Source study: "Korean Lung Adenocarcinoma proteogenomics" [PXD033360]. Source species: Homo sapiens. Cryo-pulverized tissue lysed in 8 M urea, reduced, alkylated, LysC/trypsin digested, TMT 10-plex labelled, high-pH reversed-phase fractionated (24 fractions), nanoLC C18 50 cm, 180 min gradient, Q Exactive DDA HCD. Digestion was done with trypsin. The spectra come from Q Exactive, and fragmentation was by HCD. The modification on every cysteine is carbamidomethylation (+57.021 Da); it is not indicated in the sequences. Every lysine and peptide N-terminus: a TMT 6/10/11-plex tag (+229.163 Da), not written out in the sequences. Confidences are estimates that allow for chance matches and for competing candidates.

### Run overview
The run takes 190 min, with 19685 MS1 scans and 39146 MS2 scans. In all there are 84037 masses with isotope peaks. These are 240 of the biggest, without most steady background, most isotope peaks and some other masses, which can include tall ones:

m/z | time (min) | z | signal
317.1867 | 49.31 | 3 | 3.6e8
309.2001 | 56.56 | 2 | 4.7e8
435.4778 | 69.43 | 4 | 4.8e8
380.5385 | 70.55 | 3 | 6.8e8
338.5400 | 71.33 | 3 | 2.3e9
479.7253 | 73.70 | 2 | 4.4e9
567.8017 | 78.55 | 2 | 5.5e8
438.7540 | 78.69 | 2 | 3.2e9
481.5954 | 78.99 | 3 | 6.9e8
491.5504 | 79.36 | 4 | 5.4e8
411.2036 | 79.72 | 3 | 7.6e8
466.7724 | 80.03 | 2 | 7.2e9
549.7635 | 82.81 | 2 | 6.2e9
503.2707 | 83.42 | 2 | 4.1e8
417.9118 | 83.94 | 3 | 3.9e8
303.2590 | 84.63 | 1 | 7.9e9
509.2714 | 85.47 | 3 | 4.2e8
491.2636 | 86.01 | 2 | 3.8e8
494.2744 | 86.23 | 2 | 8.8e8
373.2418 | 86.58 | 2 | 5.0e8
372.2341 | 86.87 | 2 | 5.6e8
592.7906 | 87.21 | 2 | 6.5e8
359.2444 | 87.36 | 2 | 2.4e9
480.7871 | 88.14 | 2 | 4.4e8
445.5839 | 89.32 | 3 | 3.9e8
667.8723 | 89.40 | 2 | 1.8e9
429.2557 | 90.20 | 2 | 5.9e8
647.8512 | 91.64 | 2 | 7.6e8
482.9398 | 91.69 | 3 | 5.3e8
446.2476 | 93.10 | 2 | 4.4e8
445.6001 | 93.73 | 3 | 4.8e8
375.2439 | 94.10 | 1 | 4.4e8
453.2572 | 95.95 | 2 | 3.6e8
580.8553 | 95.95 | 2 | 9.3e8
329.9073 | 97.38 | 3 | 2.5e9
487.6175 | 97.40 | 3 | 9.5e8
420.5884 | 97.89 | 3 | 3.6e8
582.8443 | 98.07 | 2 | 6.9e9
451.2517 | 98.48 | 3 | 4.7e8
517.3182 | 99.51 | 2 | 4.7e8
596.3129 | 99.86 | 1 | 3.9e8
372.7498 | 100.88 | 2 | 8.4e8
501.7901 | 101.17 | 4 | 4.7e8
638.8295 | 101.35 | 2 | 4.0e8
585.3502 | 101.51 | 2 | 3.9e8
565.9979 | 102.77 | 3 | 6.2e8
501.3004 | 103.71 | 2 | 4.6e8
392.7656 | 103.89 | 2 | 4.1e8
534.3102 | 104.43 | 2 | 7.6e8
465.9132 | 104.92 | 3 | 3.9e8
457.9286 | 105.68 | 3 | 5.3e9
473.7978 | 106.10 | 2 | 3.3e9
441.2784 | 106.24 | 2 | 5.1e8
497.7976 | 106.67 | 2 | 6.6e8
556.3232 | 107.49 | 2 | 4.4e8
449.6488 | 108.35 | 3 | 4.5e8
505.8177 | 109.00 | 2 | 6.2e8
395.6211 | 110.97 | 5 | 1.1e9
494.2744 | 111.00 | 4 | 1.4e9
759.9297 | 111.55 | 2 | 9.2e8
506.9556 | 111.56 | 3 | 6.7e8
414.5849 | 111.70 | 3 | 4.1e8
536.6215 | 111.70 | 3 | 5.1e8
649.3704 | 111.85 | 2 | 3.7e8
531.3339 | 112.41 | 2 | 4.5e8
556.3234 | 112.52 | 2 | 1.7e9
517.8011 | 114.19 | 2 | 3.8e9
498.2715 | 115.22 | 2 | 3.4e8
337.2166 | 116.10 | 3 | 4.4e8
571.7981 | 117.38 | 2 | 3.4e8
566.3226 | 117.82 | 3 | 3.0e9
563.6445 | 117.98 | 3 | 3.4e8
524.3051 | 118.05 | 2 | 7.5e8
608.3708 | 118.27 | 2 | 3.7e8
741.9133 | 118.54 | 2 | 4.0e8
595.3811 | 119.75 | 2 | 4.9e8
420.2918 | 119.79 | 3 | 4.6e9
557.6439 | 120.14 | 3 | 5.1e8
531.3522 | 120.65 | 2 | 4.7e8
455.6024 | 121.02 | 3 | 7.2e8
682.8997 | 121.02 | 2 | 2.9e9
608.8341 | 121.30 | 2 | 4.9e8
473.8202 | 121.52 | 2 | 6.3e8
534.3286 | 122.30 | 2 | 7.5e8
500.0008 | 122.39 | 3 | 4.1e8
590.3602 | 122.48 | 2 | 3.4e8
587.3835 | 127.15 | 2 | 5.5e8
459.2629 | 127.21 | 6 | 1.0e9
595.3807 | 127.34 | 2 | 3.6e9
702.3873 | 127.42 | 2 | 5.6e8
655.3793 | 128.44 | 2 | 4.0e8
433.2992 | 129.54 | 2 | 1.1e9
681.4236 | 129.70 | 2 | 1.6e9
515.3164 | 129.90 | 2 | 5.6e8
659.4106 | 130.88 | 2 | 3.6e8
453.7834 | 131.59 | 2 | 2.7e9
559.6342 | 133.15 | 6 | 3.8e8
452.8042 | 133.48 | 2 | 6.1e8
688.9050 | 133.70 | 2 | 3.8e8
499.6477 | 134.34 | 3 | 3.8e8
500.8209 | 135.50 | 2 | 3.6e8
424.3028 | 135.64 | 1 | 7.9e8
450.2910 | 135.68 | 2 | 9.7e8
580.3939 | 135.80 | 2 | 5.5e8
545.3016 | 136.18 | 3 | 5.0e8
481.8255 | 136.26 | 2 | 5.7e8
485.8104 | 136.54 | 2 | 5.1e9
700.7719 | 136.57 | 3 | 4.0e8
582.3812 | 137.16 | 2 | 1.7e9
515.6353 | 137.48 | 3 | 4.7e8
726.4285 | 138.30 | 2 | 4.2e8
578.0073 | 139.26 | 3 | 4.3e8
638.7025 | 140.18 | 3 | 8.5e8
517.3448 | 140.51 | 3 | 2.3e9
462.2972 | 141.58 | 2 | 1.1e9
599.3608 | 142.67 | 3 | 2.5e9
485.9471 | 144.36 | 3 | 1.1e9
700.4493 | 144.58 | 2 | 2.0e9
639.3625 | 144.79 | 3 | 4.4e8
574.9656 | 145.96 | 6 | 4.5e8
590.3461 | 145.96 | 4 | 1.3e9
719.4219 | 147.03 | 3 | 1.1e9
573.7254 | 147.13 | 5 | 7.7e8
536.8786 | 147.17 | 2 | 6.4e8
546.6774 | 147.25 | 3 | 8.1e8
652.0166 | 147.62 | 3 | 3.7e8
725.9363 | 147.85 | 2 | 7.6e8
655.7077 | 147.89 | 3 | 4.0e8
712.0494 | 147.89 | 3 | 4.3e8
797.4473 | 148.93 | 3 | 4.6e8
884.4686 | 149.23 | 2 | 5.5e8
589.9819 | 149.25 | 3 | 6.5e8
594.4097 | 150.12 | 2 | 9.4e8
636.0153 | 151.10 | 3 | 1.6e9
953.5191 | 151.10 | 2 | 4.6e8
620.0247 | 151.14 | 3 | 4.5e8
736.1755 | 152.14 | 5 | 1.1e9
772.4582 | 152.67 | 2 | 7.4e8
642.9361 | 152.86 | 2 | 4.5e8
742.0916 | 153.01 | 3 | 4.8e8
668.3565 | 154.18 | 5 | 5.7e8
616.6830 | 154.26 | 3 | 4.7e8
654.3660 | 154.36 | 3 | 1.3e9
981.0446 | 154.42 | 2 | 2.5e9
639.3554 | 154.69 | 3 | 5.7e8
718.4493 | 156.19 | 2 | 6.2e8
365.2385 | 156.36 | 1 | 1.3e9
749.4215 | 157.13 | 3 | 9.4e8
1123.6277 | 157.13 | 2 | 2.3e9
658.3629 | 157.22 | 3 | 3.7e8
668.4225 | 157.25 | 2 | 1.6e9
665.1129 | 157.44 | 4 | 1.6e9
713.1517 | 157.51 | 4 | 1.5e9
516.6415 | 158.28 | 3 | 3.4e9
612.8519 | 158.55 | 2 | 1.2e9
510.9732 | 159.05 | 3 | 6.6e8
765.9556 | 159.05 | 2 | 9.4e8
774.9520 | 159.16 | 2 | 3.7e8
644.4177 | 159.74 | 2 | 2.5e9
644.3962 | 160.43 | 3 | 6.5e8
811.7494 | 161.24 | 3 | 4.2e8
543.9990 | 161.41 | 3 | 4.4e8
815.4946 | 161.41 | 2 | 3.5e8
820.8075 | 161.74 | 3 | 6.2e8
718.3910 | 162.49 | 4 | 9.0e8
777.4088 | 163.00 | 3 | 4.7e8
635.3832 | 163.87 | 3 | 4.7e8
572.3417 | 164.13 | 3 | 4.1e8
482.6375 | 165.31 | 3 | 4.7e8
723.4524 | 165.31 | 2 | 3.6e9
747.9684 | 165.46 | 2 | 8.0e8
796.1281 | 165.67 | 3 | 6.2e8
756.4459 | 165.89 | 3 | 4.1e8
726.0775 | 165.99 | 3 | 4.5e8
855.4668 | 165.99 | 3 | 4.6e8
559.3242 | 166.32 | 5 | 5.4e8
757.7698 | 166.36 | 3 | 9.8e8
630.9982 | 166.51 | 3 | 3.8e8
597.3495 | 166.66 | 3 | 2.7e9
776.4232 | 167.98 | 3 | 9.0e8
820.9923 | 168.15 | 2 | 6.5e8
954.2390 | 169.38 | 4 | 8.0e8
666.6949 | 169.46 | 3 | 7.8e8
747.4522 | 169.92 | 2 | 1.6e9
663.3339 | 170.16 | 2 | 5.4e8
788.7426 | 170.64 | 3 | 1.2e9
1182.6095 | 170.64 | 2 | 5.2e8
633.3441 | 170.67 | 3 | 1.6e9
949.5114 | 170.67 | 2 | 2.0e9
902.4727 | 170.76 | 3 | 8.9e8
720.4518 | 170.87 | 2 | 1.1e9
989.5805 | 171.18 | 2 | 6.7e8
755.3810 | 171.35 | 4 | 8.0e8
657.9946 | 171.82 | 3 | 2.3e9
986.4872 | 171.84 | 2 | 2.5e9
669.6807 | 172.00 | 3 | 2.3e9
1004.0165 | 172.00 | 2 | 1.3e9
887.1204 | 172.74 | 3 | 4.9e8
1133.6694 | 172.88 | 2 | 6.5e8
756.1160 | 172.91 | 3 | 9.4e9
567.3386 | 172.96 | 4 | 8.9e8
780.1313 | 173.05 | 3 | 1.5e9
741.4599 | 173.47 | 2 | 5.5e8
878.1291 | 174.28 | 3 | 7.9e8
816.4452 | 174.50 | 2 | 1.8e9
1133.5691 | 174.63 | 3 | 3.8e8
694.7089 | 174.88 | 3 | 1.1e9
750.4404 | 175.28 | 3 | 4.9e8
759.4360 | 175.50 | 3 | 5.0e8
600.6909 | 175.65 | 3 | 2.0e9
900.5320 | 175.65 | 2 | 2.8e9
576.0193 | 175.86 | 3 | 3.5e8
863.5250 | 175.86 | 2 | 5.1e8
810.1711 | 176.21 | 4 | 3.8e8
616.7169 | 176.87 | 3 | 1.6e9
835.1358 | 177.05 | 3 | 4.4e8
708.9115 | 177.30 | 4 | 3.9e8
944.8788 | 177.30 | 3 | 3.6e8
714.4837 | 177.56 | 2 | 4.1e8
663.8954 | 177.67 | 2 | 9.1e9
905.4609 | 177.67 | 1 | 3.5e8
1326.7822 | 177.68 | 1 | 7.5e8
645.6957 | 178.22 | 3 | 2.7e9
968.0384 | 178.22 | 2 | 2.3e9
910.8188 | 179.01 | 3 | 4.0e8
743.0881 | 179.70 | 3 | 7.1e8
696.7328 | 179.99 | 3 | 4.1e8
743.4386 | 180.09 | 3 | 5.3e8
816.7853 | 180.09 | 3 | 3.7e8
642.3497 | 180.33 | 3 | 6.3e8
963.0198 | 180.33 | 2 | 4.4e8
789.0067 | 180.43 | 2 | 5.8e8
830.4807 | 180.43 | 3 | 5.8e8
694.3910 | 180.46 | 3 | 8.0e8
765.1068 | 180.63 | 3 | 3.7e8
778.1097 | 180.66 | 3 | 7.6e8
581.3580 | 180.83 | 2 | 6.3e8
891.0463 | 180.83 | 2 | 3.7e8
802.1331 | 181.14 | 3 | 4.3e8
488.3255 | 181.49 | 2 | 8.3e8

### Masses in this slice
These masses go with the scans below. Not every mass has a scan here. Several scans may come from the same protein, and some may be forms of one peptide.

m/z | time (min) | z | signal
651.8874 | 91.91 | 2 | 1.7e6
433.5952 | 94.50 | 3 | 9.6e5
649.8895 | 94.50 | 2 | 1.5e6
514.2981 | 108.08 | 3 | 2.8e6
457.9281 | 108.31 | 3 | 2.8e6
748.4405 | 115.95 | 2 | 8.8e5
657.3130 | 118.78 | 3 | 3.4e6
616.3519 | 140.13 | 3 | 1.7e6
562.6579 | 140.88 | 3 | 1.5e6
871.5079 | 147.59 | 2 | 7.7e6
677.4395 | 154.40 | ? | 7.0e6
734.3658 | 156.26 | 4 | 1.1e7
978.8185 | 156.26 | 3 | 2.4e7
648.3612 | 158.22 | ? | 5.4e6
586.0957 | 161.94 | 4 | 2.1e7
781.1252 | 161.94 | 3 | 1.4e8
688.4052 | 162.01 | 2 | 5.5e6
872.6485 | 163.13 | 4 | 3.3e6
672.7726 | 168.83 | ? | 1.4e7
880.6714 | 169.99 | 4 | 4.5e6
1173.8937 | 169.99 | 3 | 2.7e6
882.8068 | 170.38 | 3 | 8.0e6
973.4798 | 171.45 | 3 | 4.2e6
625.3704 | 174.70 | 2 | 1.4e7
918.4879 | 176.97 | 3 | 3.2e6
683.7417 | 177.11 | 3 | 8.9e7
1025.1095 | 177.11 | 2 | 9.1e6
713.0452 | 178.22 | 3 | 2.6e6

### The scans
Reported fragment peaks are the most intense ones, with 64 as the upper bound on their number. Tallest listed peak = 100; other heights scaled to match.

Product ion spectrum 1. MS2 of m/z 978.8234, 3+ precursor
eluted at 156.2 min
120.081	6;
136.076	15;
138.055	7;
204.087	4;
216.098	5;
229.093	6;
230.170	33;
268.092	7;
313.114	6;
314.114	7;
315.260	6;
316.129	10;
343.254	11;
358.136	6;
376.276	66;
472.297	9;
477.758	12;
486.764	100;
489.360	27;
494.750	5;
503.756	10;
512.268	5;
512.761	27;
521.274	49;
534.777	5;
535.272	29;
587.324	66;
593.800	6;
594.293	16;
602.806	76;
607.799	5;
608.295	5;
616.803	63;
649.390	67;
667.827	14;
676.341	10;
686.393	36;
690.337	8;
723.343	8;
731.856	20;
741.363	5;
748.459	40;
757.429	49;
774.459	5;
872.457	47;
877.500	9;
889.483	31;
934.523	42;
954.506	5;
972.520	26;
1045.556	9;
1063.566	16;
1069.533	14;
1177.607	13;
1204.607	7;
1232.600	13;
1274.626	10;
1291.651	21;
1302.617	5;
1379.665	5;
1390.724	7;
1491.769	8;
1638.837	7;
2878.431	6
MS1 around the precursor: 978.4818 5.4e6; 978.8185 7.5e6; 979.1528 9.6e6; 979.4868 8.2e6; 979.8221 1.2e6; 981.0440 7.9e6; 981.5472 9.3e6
Peak annotations: 376.276 (y1); 489.360 (y2); 649.390 (y3); 748.459 (y4); 877.500 (y5); 934.523 (y6); 1063.566 (y7); 1177.607 (y8); 1291.651 (y9); 1390.724 (y10); 1491.769 (y11); 1638.837 (y12); 343.254 (b1); 472.297 (b2); 587.324 (b3); 686.393 (b4); 757.429 (b5); 872.457 (b6); 1045.556 (y7-H2O); 1274.626 (y9-NH3); 1069.533 (b8-CH4SO); 1232.600 (b9-CH4SO); 1379.665 (b10-CH4SO); 315.260 (a1); 229.093 (int. NN); 358.136 (int. NNE); 120.081 (immonium F); 136.076 (immonium Y); 230.170 (tag ion)
Best hit: LEDVADM(ox)NYFTVNNEGEVCIK
Match probability: 90%
From: Long-chain-fatty-acid--CoA ligase 5 (ACSL5, Q9ULC5)

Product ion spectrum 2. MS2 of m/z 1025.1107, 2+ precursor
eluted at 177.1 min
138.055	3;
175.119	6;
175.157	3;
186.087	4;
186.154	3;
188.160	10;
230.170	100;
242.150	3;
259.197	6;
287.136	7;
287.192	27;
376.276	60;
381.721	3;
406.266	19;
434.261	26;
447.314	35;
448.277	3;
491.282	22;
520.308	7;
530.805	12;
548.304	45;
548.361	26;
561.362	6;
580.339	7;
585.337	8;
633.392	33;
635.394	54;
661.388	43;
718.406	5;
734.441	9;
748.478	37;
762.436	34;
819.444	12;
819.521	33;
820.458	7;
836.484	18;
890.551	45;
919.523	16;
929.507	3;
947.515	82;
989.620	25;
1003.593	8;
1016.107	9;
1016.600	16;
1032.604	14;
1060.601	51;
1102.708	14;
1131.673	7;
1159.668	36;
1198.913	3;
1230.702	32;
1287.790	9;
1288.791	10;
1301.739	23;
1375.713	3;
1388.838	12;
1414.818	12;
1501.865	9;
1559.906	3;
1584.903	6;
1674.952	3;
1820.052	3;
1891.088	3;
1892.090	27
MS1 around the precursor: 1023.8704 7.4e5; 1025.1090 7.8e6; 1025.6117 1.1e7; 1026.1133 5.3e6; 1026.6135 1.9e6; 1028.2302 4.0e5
Peak annotations: 376.276 (y1); 447.314 (y2); 548.361 (y3); 635.394 (y4); 748.478 (y5); 819.521 (y6); 890.551 (y7); 989.620 (y8); 1102.708 (y9); 1287.790 (y11); 1388.838 (y12); 287.192 (b1); 434.261 (b2); 491.282 (b3); 548.304 (b4); 661.388 (b5); 762.436 (b6); 947.515 (b8); 1060.601 (b9); 1159.668 (b10); 1230.702 (b11); 1301.739 (b12); 1414.818 (b13); 1501.865 (b14); 929.507 (b8-H2O); 1584.903 (b15-H2O); 259.197 (a1); 406.266 (a2); 520.308 (a4); 633.392 (a5); 734.441 (a6); 919.523 (a8); 1032.604 (a9); 1131.673 (a10); 1016.107 (p-H2O++); 1016.600 (p-NH3++); 186.087 (int. GQ); 242.150 (int. QI); 287.136 (int. TGQ); 230.170 (tag ion); 1288.791 (y11 isotope)
Best hit: GFGGLTGQIVAALSTAK
Match probability: 99%
From: Proteoglycan 4 (PRG4, Q92954)

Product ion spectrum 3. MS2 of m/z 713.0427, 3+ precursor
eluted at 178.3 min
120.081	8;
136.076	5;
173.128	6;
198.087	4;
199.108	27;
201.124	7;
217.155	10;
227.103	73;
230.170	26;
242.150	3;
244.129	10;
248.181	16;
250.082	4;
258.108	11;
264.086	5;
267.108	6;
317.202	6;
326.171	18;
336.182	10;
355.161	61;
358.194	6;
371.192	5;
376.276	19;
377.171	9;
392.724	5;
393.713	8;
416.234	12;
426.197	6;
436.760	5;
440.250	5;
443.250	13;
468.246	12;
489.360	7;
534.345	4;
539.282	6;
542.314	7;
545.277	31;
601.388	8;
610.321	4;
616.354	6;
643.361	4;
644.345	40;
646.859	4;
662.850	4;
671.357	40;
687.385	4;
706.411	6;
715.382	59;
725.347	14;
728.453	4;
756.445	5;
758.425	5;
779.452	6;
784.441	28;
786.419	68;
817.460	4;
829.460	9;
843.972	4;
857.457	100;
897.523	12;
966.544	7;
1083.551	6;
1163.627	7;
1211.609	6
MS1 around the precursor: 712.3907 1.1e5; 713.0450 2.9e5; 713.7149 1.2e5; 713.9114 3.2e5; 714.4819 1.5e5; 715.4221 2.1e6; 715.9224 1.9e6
Peak annotations: 217.155 (y2); 443.250 (y4); 671.357 (y6); 416.234 (b2); 545.277 (b3); 644.345 (b4); 715.382 (b5); 786.419 (b6); 857.457 (b7); 1083.551 (b9); 1211.609 (b10); 616.354 (a4); 687.385 (a5); 758.425 (a6); 829.460 (a7); 199.108 (int. PE-CO); 227.103 (int. PE); 242.150 (int. QI); 258.108 (int. EQ); 326.171 (int. DIP); 355.161 (int. PEQ); 371.192 (int. EQI); 426.197 (int. APEQ); 468.246 (int. PEQI); 539.282 (int. PEQIA); 610.321 (int. PEQIAA); 230.170 (tag ion)
Best hit: ADEVAAAPEQIAADIPEVV
Match probability: 99%
From: Neutrophil defensin 3 (DEFA3, P59666) (or a close relative)

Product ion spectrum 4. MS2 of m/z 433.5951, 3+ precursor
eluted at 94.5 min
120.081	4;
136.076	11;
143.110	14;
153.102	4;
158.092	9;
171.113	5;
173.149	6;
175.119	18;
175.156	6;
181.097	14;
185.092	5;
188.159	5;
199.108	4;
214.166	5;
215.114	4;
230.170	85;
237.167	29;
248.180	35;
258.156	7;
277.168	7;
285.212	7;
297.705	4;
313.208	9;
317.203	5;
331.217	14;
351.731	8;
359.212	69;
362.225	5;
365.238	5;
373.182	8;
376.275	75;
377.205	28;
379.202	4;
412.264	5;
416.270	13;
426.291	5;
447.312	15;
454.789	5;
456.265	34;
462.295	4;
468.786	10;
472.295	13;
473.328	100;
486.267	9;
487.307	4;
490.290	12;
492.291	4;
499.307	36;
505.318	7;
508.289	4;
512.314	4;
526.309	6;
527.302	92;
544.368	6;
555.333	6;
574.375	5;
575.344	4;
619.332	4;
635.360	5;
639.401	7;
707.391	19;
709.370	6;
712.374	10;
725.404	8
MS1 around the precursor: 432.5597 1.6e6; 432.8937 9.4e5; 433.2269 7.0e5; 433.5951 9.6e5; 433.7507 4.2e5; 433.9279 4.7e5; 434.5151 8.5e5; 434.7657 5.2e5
Peak annotations: 376.275 (y1); 473.328 (y2); 237.167 (y2++); 574.375 (y3); 359.212 (b1); 456.265 (b2); 527.302 (b3); 725.404 (b5); 707.391 (b5-H2O); 331.217 (a1); 499.307 (a3); 171.113 (int. PT-CO); 181.097 (int. PT-H2O); 199.108 (int. PT); 230.170 (tag ion)
Best hit: EPAPTTPK
Match probability: 95%
From: Proteoglycan 4 (PRG4, Q92954)

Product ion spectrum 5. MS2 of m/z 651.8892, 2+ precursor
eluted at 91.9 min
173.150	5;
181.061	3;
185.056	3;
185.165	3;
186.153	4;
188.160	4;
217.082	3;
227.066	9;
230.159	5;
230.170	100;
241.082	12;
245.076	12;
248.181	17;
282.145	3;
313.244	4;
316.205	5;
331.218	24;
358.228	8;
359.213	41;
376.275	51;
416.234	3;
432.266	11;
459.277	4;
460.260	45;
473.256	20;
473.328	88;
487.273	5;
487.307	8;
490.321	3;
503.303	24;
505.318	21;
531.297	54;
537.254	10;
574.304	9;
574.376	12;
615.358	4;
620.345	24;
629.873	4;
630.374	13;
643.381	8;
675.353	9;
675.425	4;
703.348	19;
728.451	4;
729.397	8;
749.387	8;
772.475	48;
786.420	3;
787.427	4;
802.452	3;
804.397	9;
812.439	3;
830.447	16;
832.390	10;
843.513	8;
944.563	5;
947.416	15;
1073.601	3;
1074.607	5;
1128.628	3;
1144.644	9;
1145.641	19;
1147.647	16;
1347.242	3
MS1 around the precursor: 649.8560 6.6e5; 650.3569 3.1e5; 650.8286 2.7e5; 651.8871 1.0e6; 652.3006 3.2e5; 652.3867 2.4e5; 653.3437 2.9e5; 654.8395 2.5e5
Peak annotations: 376.275 (y1); 473.328 (y2); 574.376 (y3); 675.425 (y4); 772.475 (y5); 843.513 (y6); 944.563 (y7); 359.213 (b1); 460.260 (b2); 531.297 (b3); 729.397 (b5); 830.447 (b6); 812.439 (b6-H2O); 331.218 (a1); 432.266 (a2); 503.303 (a3); 802.452 (a6); 230.170 (tag ion)
Best hit: ETAPTTPK
Match probability: 99%
From: Proteoglycan 4 (PRG4, Q92954)

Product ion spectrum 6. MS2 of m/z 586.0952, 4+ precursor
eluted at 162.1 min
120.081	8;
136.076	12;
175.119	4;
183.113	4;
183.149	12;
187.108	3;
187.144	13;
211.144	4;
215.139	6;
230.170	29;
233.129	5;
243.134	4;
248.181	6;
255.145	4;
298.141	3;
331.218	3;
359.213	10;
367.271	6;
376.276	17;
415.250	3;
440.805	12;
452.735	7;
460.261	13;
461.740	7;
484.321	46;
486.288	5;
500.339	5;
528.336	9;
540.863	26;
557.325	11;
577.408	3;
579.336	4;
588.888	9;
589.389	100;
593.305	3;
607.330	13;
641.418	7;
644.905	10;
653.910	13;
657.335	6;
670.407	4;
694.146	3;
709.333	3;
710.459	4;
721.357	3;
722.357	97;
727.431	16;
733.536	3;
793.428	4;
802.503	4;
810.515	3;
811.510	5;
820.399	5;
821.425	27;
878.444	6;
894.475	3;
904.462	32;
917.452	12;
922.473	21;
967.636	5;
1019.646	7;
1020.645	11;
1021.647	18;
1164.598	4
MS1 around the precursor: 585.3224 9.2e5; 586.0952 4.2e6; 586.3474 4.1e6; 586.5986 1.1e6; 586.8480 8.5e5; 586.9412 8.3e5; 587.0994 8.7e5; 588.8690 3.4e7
Peak annotations: 376.276 (y1); 733.536 (y2); 367.271 (y2++); 440.805 (y3++); 967.636 (y4); 484.321 (y4++); 540.863 (y5++); 589.389 (y6++); 653.910 (y7++); 710.459 (y8++); 810.515 (y10++); 359.213 (b1); 460.261 (b2); 607.330 (b3); 722.357 (b4); 821.425 (b5); 922.473 (b6); 1164.598 (b8); 644.905 (y7-H2O++); 904.462 (b6-H2O); 331.218 (a1); 579.336 (a3); 793.428 (a5); 894.475 (a6); 183.149 (int. PL-CO); 187.144 (int. TL-CO); 211.144 (int. PL); 215.139 (int. TL); 243.134 (int. LE); 802.503 (int. PLSFK); 120.081 (immonium F); 230.170 (tag ion)
Best hit: ETFDVTLEPLSFKK
Match probability: 99%
From: Coagulation factor XIII A chain (F13A1, P00488)
Probable second peptide in the scan: AGGLIYQLDSYAPR, 3+, precursor 584.99. Ions: 175.119 (y1); 415.250 (b3); 528.336 (b4); 593.305 (y5); 641.418 (b5)

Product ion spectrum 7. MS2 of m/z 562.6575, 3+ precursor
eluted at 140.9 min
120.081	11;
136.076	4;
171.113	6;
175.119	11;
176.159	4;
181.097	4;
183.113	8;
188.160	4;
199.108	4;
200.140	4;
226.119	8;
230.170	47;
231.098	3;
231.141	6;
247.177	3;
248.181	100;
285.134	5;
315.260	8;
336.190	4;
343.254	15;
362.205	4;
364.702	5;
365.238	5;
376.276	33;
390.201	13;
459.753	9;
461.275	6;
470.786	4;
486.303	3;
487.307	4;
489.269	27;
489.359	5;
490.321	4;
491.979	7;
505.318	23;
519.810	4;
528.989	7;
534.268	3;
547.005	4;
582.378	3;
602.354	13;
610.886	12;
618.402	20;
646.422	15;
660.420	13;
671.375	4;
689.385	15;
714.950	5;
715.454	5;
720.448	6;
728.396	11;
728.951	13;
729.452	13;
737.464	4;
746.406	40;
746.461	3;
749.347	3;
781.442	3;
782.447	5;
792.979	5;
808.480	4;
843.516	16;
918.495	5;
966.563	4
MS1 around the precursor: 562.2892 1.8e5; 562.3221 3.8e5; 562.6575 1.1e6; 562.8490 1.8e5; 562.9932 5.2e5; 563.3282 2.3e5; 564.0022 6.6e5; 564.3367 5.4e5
Peak annotations: 376.276 (y1); 505.318 (y2); 618.402 (y3); 746.461 (y4); 843.516 (y5); 470.786 (y6++); 390.201 (b1); 489.269 (b2); 602.354 (b3); 689.385 (b4); 746.406 (b5); 487.307 (y2-H2O); 671.375 (b4-H2O); 728.396 (b5-H2O); 362.205 (a1); 461.275 (a2); 230.170 (tag ion)
Best hit: CVLSGPPQLEK
Match probability: 99%
From: Zinc phosphodiesterase ELAC protein 2 (ELAC2, Q9BQ52)

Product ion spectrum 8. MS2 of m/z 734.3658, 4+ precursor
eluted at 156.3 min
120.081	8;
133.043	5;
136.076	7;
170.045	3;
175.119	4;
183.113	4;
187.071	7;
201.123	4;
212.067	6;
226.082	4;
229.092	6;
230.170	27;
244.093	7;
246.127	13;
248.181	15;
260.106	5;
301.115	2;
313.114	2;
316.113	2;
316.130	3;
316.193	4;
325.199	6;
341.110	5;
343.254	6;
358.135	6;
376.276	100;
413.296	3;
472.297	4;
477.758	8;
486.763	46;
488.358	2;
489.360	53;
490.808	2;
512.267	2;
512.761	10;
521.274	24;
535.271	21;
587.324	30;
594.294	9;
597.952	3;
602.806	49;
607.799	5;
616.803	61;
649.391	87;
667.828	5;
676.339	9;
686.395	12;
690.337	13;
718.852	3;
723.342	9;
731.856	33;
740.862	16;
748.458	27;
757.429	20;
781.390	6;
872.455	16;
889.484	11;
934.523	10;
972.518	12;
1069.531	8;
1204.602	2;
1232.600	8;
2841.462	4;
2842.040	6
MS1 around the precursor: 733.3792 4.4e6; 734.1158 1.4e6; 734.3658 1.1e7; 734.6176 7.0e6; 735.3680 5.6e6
Same neutral mass as scan 1, at another charge and at about the same time. The peaks in common include that scan's b4, b5, b6, y1, y2, y3, y4 and y6.
Peak annotations: 376.276 (y1); 489.360 (y2); 649.391 (y3); 325.199 (y3++); 748.458 (y4); 934.523 (y6); 343.254 (b1); 472.297 (b2); 587.324 (b3); 686.395 (b4); 757.429 (b5); 872.455 (b6); 1069.531 (b8-CH4SO); 1232.600 (b9-CH4SO); 183.113 (int. TV-H2O); 187.071 (int. AD); 201.123 (int. TV); 226.082 (int. NE-H2O); 229.092 (int. NN); 244.093 (int. NE); 260.106 (int. VC); 301.115 (int. NEG); 316.113 (int. EGE); 358.135 (int. NNE); 120.081 (immonium F); 133.043 (immonium C(cam)); 136.076 (immonium Y); 230.170 (tag ion)
Best hit: LEDVADM(ox)NYFTVNNEGEVCIK
Match probability: 90%
From: Long-chain-fatty-acid--CoA ligase 5 (ACSL5, Q9ULC5)

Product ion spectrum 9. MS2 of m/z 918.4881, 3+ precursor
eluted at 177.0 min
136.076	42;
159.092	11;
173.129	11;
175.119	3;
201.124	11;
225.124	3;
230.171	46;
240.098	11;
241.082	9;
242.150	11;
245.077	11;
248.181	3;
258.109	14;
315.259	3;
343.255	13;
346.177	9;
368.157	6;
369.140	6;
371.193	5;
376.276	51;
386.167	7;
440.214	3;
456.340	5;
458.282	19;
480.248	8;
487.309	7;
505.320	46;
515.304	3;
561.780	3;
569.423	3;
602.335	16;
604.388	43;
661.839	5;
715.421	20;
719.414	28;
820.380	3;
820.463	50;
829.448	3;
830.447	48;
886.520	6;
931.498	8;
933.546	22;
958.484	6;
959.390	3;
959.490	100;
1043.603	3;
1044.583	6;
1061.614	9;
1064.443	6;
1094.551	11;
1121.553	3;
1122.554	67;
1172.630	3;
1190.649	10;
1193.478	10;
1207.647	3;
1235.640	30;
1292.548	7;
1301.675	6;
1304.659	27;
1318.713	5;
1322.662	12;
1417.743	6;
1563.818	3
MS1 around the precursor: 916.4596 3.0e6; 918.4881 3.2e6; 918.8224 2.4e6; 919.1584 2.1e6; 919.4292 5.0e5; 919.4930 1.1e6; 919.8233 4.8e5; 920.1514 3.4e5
Peak annotations: 376.276 (y1); 505.320 (y2); 604.388 (y3); 719.414 (y4); 820.463 (y5); 933.546 (y6); 1061.614 (y7); 1190.649 (y8); 1318.713 (y9); 343.255 (b1); 458.282 (b2); 515.304 (b3); 602.335 (b4); 715.421 (b5); 830.447 (b6); 959.490 (b7); 1122.554 (b8); 1235.640 (b9); 1322.662 (b10); 1563.818 (b12); 1043.603 (y7-H2O); 1044.583 (y7-NH3); 1172.630 (y8-H2O); 1301.675 (y9-NH3); 1304.659 (b10-H2O); 1417.743 (b11-H2O); 315.259 (a1); 487.309 (a3); 931.498 (a7); 1207.647 (a9); 173.129 (int. SL-CO); 201.124 (int. SL); 240.098 (int. QE-H2O); 242.150 (int. LQ); 245.077 (int. DE); 258.109 (int. QE); 368.157 (int. QEQ-H2O); 371.193 (int. LQE); 386.167 (int. QEQ); 136.076 (immonium Y); 230.171 (tag ion)
Best hit: LDGSLDEYLSLQEQLTDVEK
Match probability: 99%
From: Serine/threonine-protein kinase SMG1 (SMG1, Q96Q15)

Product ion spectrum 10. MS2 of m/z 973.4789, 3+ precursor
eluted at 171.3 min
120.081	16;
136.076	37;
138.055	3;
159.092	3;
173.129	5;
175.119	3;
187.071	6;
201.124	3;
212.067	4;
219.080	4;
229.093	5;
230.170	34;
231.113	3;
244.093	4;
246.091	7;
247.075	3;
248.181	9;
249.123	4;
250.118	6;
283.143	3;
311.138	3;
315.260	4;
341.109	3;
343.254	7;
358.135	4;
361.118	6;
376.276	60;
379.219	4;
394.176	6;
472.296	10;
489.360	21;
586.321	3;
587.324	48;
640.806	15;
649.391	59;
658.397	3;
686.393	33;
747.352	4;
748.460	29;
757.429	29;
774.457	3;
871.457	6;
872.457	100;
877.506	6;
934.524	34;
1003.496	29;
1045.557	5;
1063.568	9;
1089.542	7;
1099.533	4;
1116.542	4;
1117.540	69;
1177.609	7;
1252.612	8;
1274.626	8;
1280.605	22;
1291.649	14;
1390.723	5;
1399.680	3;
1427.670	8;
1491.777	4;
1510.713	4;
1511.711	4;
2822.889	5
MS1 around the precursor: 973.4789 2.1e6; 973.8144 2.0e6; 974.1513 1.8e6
Relative to scan 8, the neutral mass is about 16.02 Da lighter. Shared peaks include scan 8's b4, b5, b6, y1, y2, y3, y4 and y6.
Peak annotations: 376.276 (y1); 489.360 (y2); 649.391 (y3); 748.460 (y4); 877.506 (y5); 934.524 (y6); 1063.568 (y7); 1177.609 (y8); 1291.649 (y9); 1390.723 (y10); 1491.777 (y11); 343.254 (b1); 472.296 (b2); 587.324 (b3); 686.393 (b4); 757.429 (b5); 872.457 (b6); 1003.496 (b7); 1117.540 (b8); 1280.605 (b9); 1427.670 (b10); 1045.557 (y7-H2O); 1274.626 (y9-NH3); 1099.533 (b8-H2O); 1510.713 (b11-H2O); 315.260 (a1); 658.397 (a4); 1089.542 (a8); 1252.612 (a9); 1399.680 (a10); 173.129 (int. TV-CO); 187.071 (int. AD); 201.124 (int. TV); 219.080 (int. DM-CO); 229.093 (int. NN); 231.113 (int. FT-H2O); 244.093 (int. NE); 246.091 (int. MN); 247.075 (int. DM); 249.123 (int. FT); 283.143 (int. YF-CO); 311.138 (int. YF); 358.135 (int. NNE); 361.118 (int. DMN); 120.081 (immonium F); 136.076 (immonium Y); 230.170 (tag ion); 1511.711 (b11-H2O isotope)
Best hit: LEDVADMNYFTVNNEGEVCIK
Match probability: 99%
From: Long-chain-fatty-acid--CoA ligase 5 (ACSL5, Q9ULC5)

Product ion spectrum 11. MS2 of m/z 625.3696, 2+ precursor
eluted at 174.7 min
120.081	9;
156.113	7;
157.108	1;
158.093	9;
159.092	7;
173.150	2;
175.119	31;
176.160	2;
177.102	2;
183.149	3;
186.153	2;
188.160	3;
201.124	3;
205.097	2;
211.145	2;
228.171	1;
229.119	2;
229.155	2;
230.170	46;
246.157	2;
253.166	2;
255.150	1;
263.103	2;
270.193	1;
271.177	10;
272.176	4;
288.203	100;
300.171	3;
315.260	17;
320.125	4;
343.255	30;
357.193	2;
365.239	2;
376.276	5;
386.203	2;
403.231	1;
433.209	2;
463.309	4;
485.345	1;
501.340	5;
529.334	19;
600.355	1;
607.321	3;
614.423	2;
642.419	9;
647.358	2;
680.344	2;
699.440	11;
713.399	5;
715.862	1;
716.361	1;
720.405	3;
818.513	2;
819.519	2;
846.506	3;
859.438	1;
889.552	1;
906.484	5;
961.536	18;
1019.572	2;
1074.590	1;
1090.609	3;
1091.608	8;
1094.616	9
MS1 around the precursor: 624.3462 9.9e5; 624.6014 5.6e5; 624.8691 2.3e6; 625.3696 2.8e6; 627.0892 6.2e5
Peak annotations: 175.119 (y1); 288.203 (y2); 403.231 (y3); 607.321 (y5); 720.405 (y6); 906.484 (y7); 343.255 (b1); 529.334 (b2); 642.419 (b3); 699.440 (b4); 846.506 (b5); 961.536 (b6); 157.108 (y1-H2O); 158.093 (y1-NH3); 270.193 (y2-H2O); 271.177 (y2-NH3); 386.203 (y3-NH3); 315.260 (a1); 501.340 (a2); 614.423 (a3); 818.513 (a5); 177.102 (int. GF-CO); 201.124 (int. DL-CO); 205.097 (int. GF); 229.119 (int. DL); 263.103 (int. FD); 272.176 (int. WL-CO); 300.171 (int. WL); 320.125 (int. GFD); 357.193 (int. WLG); 433.209 (int. LGFD); 120.081 (immonium F); 159.092 (immonium W); 230.170 (tag ion); 819.519 (a5 isotope)
Best hit: LWLGFDLR as its M+1 isotope
Match probability: 99%
From: Glutathione hydrolase 5 proenzyme (GGT5, P36269)

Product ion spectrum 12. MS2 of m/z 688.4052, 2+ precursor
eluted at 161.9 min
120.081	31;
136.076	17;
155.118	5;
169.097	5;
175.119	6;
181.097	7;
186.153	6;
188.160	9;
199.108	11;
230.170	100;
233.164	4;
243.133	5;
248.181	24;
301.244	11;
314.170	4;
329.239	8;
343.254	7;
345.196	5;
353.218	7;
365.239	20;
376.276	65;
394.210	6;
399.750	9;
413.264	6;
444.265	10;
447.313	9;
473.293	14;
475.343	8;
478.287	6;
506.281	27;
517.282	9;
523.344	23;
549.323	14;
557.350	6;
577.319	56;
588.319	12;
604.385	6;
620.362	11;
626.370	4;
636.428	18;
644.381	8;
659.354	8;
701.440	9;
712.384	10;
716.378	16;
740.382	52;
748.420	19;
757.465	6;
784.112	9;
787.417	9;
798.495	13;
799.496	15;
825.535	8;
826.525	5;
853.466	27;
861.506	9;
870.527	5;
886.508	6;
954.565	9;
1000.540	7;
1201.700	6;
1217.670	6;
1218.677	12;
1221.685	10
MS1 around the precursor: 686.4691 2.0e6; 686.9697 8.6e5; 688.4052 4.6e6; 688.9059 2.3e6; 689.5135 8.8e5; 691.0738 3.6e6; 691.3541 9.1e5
Peak annotations: 376.276 (y1); 523.344 (y2); 636.428 (y3); 799.496 (y4); 577.319 (b3); 740.382 (b4); 853.466 (b5); 1000.540 (b6); 549.323 (a3); 712.384 (a4); 120.081 (immonium F); 136.076 (immonium Y); 230.170 (tag ion)
Best hit: SYPYLFK
Match probability: 70%
From: Serine/threonine-protein kinase SMG1 (SMG1, Q96Q15), if the peptide is right

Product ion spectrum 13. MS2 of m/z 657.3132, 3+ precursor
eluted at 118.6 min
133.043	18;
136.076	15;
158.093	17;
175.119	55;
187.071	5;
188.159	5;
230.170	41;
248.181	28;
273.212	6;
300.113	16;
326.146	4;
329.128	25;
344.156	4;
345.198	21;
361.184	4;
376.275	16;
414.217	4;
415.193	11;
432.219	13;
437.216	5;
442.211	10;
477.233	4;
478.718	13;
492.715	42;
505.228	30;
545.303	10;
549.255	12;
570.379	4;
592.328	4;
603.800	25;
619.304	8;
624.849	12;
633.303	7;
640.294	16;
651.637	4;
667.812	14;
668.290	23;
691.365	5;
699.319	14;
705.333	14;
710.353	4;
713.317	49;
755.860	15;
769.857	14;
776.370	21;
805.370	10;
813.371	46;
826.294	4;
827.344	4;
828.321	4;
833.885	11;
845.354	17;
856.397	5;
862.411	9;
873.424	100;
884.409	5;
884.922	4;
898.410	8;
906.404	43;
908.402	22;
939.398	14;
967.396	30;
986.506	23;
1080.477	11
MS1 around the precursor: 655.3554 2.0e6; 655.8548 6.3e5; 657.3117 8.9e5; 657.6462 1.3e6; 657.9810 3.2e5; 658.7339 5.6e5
Peak annotations: 175.119 (y1); 361.184 (y3); 432.219 (y4); 545.303 (y5); 705.333 (y6); 776.370 (y7); 873.424 (y8); 437.216 (y8++); 986.506 (y9); 813.371 (y13++); 345.198 (b1); 505.228 (b2); 668.290 (b3); 828.321 (b4); 492.715 (b5++); 549.255 (b6++); 633.303 (b8++); 713.317 (b9++); 769.857 (b10++); 805.370 (b11++); 833.885 (b12++); 898.410 (b13++); 158.093 (y1-NH3); 344.156 (y3-NH3); 415.193 (y4-NH3); 856.397 (y8-NH3); 967.396 (b5-NH3); 1080.477 (b6-NH3); 477.233 (a2); 640.294 (a3); 651.637 (p-NH3+++); 187.071 (int. GE); 329.128 (int. PAC); 442.211 (int. IPAC); 133.043 (immonium C(cam)); 136.076 (immonium Y); 230.170 (tag ion)
Best hit: DCYCRIPACIAGER
Match probability: 99%
From: Neutrophil defensin 3 (DEFA3, P59666)

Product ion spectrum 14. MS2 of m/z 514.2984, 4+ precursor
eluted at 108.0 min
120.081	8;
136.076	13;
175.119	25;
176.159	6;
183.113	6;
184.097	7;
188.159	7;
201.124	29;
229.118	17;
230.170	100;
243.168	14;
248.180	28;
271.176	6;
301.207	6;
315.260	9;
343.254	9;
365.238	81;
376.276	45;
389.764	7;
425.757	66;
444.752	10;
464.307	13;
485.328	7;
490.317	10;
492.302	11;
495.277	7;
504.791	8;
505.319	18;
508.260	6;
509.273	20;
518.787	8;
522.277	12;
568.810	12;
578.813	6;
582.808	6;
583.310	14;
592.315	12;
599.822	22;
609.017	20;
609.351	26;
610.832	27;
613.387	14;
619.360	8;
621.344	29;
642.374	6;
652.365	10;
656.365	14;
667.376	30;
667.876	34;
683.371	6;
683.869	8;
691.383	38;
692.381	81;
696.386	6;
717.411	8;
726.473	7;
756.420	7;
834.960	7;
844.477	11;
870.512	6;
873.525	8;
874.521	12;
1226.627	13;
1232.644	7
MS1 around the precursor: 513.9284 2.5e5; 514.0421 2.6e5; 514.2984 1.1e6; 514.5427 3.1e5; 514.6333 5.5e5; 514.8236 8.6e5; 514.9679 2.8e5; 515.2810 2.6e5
Peak annotations: 376.276 (y1); 490.317 (y2); 619.360 (y3); 844.477 (y5); 610.832 (y8++); 667.376 (y9++); 621.344 (b3); 136.076 (immonium Y); 230.170 (tag ion); 667.876 (y9++ isotope)
Best hit: VEYVIGRYPQENK as its M+1 isotope
Match probability: 90%
From: Coagulation factor XIII A chain (F13A1, P00488)

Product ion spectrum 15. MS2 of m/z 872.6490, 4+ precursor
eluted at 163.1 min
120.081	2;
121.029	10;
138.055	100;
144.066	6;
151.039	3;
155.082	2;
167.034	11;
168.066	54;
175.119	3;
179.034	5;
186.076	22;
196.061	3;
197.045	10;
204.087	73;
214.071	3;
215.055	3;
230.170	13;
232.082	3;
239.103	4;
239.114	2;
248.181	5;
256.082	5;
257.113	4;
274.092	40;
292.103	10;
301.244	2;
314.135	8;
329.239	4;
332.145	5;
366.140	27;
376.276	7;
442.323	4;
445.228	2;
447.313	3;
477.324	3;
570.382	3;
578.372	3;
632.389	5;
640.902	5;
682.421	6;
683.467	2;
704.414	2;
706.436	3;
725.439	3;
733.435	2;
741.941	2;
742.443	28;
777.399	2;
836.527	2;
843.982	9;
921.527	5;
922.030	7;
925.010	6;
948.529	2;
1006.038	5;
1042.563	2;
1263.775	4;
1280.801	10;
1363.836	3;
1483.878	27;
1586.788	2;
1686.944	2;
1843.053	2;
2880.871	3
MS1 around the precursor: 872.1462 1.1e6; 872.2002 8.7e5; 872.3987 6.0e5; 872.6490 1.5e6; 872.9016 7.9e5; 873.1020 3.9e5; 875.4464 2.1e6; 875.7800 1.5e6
Peak annotations: 376.276 (y1); 477.324 (y2); 578.372 (y3); 725.439 (y4); 329.239 (b1); 442.323 (b2); 301.244 (a1); 138.055 (oxonium HexNAc fragment); 144.066 (oxonium HexNAc fragment); 168.066 (oxonium HexNAc-2H2O); 186.076 (oxonium HexNAc-H2O); 204.087 (oxonium HexNAc); 274.092 (oxonium NeuAc-H2O); 292.103 (oxonium NeuAc); 366.140 (oxonium HexHexNAc); 640.902 (Y0++); 742.443 (Y1++); 843.982 (Y2++); 925.010 (Y3++); 1006.038 (Y4++); 1280.801 (Y0); 1483.878 (Y1); 1686.944 (Y2); 120.081 (immonium F); 230.170 (tag ion)
Best hit: VLN(HexNAc4Hex5NeuAc2)FTTK as its M+2 isotope
Match probability: 90%
From: Complement component C6 (C6, P13671)

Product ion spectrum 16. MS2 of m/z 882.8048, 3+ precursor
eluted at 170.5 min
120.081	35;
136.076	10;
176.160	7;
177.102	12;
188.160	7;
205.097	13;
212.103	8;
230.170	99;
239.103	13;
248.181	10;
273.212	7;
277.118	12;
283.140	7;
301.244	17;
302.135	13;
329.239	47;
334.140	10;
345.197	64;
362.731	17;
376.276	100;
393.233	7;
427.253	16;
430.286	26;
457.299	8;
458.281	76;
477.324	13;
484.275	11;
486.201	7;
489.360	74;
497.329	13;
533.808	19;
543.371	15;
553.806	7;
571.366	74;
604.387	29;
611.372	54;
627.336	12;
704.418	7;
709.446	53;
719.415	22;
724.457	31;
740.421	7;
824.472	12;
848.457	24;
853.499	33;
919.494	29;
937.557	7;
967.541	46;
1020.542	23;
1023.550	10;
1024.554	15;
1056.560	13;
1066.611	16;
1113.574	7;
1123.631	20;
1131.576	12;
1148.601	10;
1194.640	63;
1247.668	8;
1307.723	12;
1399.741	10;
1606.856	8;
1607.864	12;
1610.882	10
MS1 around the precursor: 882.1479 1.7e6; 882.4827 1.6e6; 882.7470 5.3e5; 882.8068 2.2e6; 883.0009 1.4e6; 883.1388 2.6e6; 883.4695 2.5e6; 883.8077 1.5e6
Peak annotations: 376.276 (y1); 489.360 (y2); 604.387 (y3); 719.415 (y4); 848.457 (y5); 919.494 (y6); 1020.542 (y7); 1148.601 (y8); 1247.668 (y9); 329.239 (b1); 497.329 (b3); 611.372 (b4); 724.457 (b5); 853.499 (b6); 967.541 (b7); 1066.611 (b8); 1123.631 (b9); 1399.741 (b11); 1131.576 (y8-NH3); 301.244 (a1); 177.102 (int. GF-CO); 205.097 (int. GF); 277.118 (int. FE); 283.140 (int. PAN); 302.135 (int. TAE); 334.140 (int. GFE); 120.081 (immonium F); 230.170 (tag ion)
Best hit: VPANLENVGFEVQTAEDDLK
Match probability: 99%
From: Complement component C6 (C6, P13671)
Probable second peptide in the scan: DILPCLDGYLK, 2+, precursor 883.00. Ions: 458.281 (b2); 571.366 (b3); 709.446 (y4); 824.472 (y5); 937.557 (y6); 1056.560 (b7); 1194.640 (y8); 1307.723 (y9)

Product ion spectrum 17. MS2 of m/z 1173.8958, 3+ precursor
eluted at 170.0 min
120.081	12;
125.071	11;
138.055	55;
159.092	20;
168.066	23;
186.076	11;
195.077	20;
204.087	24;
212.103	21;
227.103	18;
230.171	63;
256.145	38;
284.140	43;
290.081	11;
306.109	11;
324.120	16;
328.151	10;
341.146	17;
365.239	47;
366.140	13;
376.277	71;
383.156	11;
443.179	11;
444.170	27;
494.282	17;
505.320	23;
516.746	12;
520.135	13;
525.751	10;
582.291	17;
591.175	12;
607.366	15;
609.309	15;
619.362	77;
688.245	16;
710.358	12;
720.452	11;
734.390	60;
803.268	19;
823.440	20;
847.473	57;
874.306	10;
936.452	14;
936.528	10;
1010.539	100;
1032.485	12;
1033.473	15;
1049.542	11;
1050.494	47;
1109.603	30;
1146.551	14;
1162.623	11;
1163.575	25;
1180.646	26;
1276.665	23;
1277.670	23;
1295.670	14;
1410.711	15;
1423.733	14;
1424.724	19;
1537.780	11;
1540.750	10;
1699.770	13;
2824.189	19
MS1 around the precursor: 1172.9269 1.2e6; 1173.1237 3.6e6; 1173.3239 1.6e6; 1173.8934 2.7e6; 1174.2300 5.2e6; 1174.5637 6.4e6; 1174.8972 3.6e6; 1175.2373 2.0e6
Peak annotations: 376.277 (y1); 505.320 (y2); 619.362 (y3); 734.390 (y4); 847.473 (y5); 1010.539 (y6); 1109.603 (y7); 1180.646 (y8); 1295.670 (y9); 1699.770 (y12); 1050.494 (b7); 1163.575 (b8); 1276.665 (b9); 1423.733 (b10); 1537.780 (b11); 1162.623 (y8-H2O); 1277.670 (y9-H2O); 1032.485 (b7-H2O); 1033.473 (b7-NH3); 1146.551 (b8-NH3); 212.103 (int. NP); 227.103 (int. PE); 256.145 (int. PW-CO); 284.140 (int. PW); 290.081 (int. CE); 328.151 (int. PET); 443.179 (int. PETD); 444.170 (int. PWC); 520.135 (int. CEDD); 688.245 (int. PWCED); 803.268 (int. PWCEDD); 120.081 (immonium F); 159.092 (immonium W); 230.171 (tag ion); 1424.724 (b10 isotope)
Best hit: NPETDTYILFNPWCEDDAVYLDNEK
Match probability: 99%
From: Coagulation factor XIII A chain (F13A1, P00488)

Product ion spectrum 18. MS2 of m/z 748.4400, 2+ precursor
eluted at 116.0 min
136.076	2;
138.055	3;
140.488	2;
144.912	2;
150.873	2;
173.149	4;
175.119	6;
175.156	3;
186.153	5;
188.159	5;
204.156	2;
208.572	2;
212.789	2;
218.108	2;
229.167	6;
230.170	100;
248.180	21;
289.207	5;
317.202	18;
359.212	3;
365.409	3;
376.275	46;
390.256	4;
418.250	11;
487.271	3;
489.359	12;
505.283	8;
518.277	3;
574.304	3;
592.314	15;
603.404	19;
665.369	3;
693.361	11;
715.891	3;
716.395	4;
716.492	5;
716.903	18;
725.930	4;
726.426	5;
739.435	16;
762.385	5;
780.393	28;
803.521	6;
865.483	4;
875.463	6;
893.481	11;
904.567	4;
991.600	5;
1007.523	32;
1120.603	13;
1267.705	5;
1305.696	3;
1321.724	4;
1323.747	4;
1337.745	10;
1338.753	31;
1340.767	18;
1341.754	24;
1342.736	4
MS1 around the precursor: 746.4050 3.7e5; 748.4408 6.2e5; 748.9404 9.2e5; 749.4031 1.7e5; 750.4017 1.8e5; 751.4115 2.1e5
Peak annotations: 376.275 (y1); 489.359 (y2); 603.404 (y3); 716.492 (y4); 803.521 (y5); 904.567 (y6); 991.600 (y7); 317.202 (b1); 418.250 (b2); 505.283 (b3); 592.314 (b4); 693.361 (b5); 780.393 (b6); 893.481 (b7); 1007.523 (b8); 1120.603 (b9); 487.271 (b3-H2O); 574.304 (b4-H2O); 762.385 (b6-H2O); 875.463 (b7-H2O); 289.207 (a1); 390.256 (a2); 665.369 (a5); 865.483 (a7); 739.435 (p-H2O++); 230.170 (tag ion)
Best hit: STSSTSLNLK
Match probability: 99%
From: Serine/threonine-protein kinase SMG1 (SMG1, Q96Q15)

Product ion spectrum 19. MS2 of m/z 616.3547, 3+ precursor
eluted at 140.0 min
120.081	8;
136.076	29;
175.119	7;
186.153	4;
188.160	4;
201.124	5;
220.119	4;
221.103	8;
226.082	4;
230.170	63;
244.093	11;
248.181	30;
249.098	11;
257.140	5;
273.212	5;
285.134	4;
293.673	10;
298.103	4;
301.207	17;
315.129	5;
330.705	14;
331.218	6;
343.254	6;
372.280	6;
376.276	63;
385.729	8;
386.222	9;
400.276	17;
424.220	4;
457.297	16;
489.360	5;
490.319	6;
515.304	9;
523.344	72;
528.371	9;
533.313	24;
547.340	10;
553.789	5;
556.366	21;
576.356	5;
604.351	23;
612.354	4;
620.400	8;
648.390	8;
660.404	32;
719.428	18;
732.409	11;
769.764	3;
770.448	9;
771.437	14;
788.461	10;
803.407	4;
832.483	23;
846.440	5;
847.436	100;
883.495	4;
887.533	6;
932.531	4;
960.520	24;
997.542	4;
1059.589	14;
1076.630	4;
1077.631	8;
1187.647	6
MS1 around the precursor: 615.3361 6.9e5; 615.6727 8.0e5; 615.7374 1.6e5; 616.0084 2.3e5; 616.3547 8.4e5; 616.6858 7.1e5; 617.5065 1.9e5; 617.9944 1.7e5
Peak annotations: 376.276 (y1); 523.344 (y2); 660.404 (y3); 330.705 (y3++); 788.461 (y4); 887.533 (y5); 331.218 (b1); 533.313 (b3); 604.351 (b4); 732.409 (b5); 847.436 (b6); 960.520 (b7); 1059.589 (b8); 1187.647 (b9); 770.448 (y4-H2O); 771.437 (y4-NH3); 386.222 (y4-NH3++); 515.304 (b3-H2O); 576.356 (a4); 932.531 (a7); 244.093 (int. QD); 257.140 (int. HF-CO); 285.134 (int. HF); 315.129 (int. AQD); 120.081 (immonium F); 230.170 (tag ion)
Best hit: TTTAQDLVQHFK
Match probability: 99%
From: Serine/threonine-protein kinase SMG1 (SMG1, Q96Q15)

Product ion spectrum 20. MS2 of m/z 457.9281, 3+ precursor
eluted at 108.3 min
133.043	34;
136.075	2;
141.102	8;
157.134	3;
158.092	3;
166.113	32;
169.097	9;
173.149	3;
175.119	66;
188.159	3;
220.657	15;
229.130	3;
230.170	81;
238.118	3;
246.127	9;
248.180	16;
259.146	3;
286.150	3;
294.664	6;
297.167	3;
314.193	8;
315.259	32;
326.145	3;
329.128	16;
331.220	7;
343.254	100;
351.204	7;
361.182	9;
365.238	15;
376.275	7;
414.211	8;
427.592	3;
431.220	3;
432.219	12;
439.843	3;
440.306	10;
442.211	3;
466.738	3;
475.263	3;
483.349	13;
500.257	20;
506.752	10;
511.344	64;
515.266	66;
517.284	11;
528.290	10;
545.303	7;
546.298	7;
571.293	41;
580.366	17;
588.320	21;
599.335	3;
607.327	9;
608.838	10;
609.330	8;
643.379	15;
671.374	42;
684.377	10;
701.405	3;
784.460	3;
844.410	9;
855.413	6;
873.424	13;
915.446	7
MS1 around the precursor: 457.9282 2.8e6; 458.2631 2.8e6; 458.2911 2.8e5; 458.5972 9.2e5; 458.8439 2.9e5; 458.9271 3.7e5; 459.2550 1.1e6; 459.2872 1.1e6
Peak annotations: 175.119 (y1); 331.220 (y2); 166.113 (y2++); 517.284 (y4); 259.146 (y4++); 588.320 (y5); 294.664 (y5++); 701.405 (y6); 351.204 (y6++); 431.220 (y7++); 466.738 (y8++); 515.266 (y9++); 343.254 (b1); 440.306 (b2); 511.344 (b3); 671.374 (b4); 784.460 (b5); 599.335 (b9++); 158.092 (y1-NH3); 314.193 (y2-NH3); 500.257 (y4-NH3); 571.293 (y5-NH3); 286.150 (y5-NH3++); 684.377 (y6-NH3); 844.410 (y7-NH3); 915.446 (y8-NH3); 506.752 (y9-NH3++); 315.259 (a1); 483.349 (a3); 643.379 (a4); 141.102 (int. PA-CO); 169.097 (int. PA); 329.128 (int. PAC); 414.211 (int. AGER); 442.211 (int. PACI); 133.043 (immonium C(cam)); 230.170 (tag ion)
Best hit: IPACIAGERR
Match probability: 99%
From: Neutrophil defensin 3 (DEFA3, P59666) (or a close relative)

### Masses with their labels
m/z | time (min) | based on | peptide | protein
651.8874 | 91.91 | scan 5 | ETAPTTPK | PRG4
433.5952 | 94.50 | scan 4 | EPAPTTPK | PRG4
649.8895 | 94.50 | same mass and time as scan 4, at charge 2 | EPAPTTPK | PRG4
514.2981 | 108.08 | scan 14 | VEYVIGRYPQENK as its M+1 isotope | F13A1
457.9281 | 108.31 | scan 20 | IPACIAGERR | DEFA3 (or a close relative)
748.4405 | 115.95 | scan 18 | STSSTSLNLK | SMG1
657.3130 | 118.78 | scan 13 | DCYCRIPACIAGER | DEFA3
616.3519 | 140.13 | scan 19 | TTTAQDLVQHFK | SMG1
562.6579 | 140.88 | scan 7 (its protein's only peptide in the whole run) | CVLSGPPQLEK | ELAC2 (rests on one peptide)
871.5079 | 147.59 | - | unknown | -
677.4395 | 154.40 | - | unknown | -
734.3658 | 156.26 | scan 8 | LEDVADM(ox)NYFTVNNEGEVCIK | ACSL5
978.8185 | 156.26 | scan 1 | LEDVADM(ox)NYFTVNNEGEVCIK | ACSL5
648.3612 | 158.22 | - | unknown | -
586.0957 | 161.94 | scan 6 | ETFDVTLEPLSFKK | F13A1
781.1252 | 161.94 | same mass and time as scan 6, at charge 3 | ETFDVTLEPLSFKK | F13A1
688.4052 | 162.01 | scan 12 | SYPYLFK (uncertain) | SMG1, if the peptide is right
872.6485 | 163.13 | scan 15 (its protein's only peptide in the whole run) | VLN(HexNAc4Hex5NeuAc2)FTTK as its M+2 isotope | C6 (rests on one peptide)
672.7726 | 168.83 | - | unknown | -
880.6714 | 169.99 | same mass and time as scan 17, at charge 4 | NPETDTYILFNPWCEDDAVYLDNEK | F13A1
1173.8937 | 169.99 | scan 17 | NPETDTYILFNPWCEDDAVYLDNEK | F13A1
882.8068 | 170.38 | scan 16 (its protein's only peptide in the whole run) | VPANLENVGFEVQTAEDDLK | C6 (rests on one peptide)
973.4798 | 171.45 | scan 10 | LEDVADMNYFTVNNEGEVCIK | ACSL5
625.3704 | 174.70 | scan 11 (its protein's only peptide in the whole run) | LWLGFDLR as its M+1 isotope | GGT5 (rests on one peptide)
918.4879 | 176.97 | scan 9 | LDGSLDEYLSLQEQLTDVEK | SMG1
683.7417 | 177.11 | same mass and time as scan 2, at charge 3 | GFGGLTGQIVAALSTAK | PRG4
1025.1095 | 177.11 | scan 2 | GFGGLTGQIVAALSTAK | PRG4
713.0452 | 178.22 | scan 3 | ADEVAAAPEQIAADIPEVV | DEFA3 (or a close relative)

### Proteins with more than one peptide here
- Scans 2, 4 and 5: 3 peptides of Proteoglycan 4 (PRG4, Q92954). These scans cover residues 403-410, 615-622 and 1235-1251 of its 1404 residues.
- Scans 3, 13 and 20: 3 peptides of Neutrophil defensin 3 (DEFA3, P59666). These scans cover residues 26-44 and 65-79 of its 94 residues. 2 of the peptides could also come from a close relative.
- Scans 6, 14 and 17: 3 peptides of Coagulation factor XIII A chain (F13A1, P00488). These scans cover residues 102-114, 176-200 and 572-585 of its 732 residues.
- Scans 9, 18 and 19: 3 peptides of Serine/threonine-protein kinase SMG1 (SMG1, Q96Q15). These scans cover residues 1216-1225, 1456-1467 and 2488-2507 of its 3661 residues. Scan 12 may belong here too.
- Scans 15 and 16: 2 peptides of Complement component C6 (C6, P13671). These scans cover residues 232-251 and 322-328 of its 934 residues.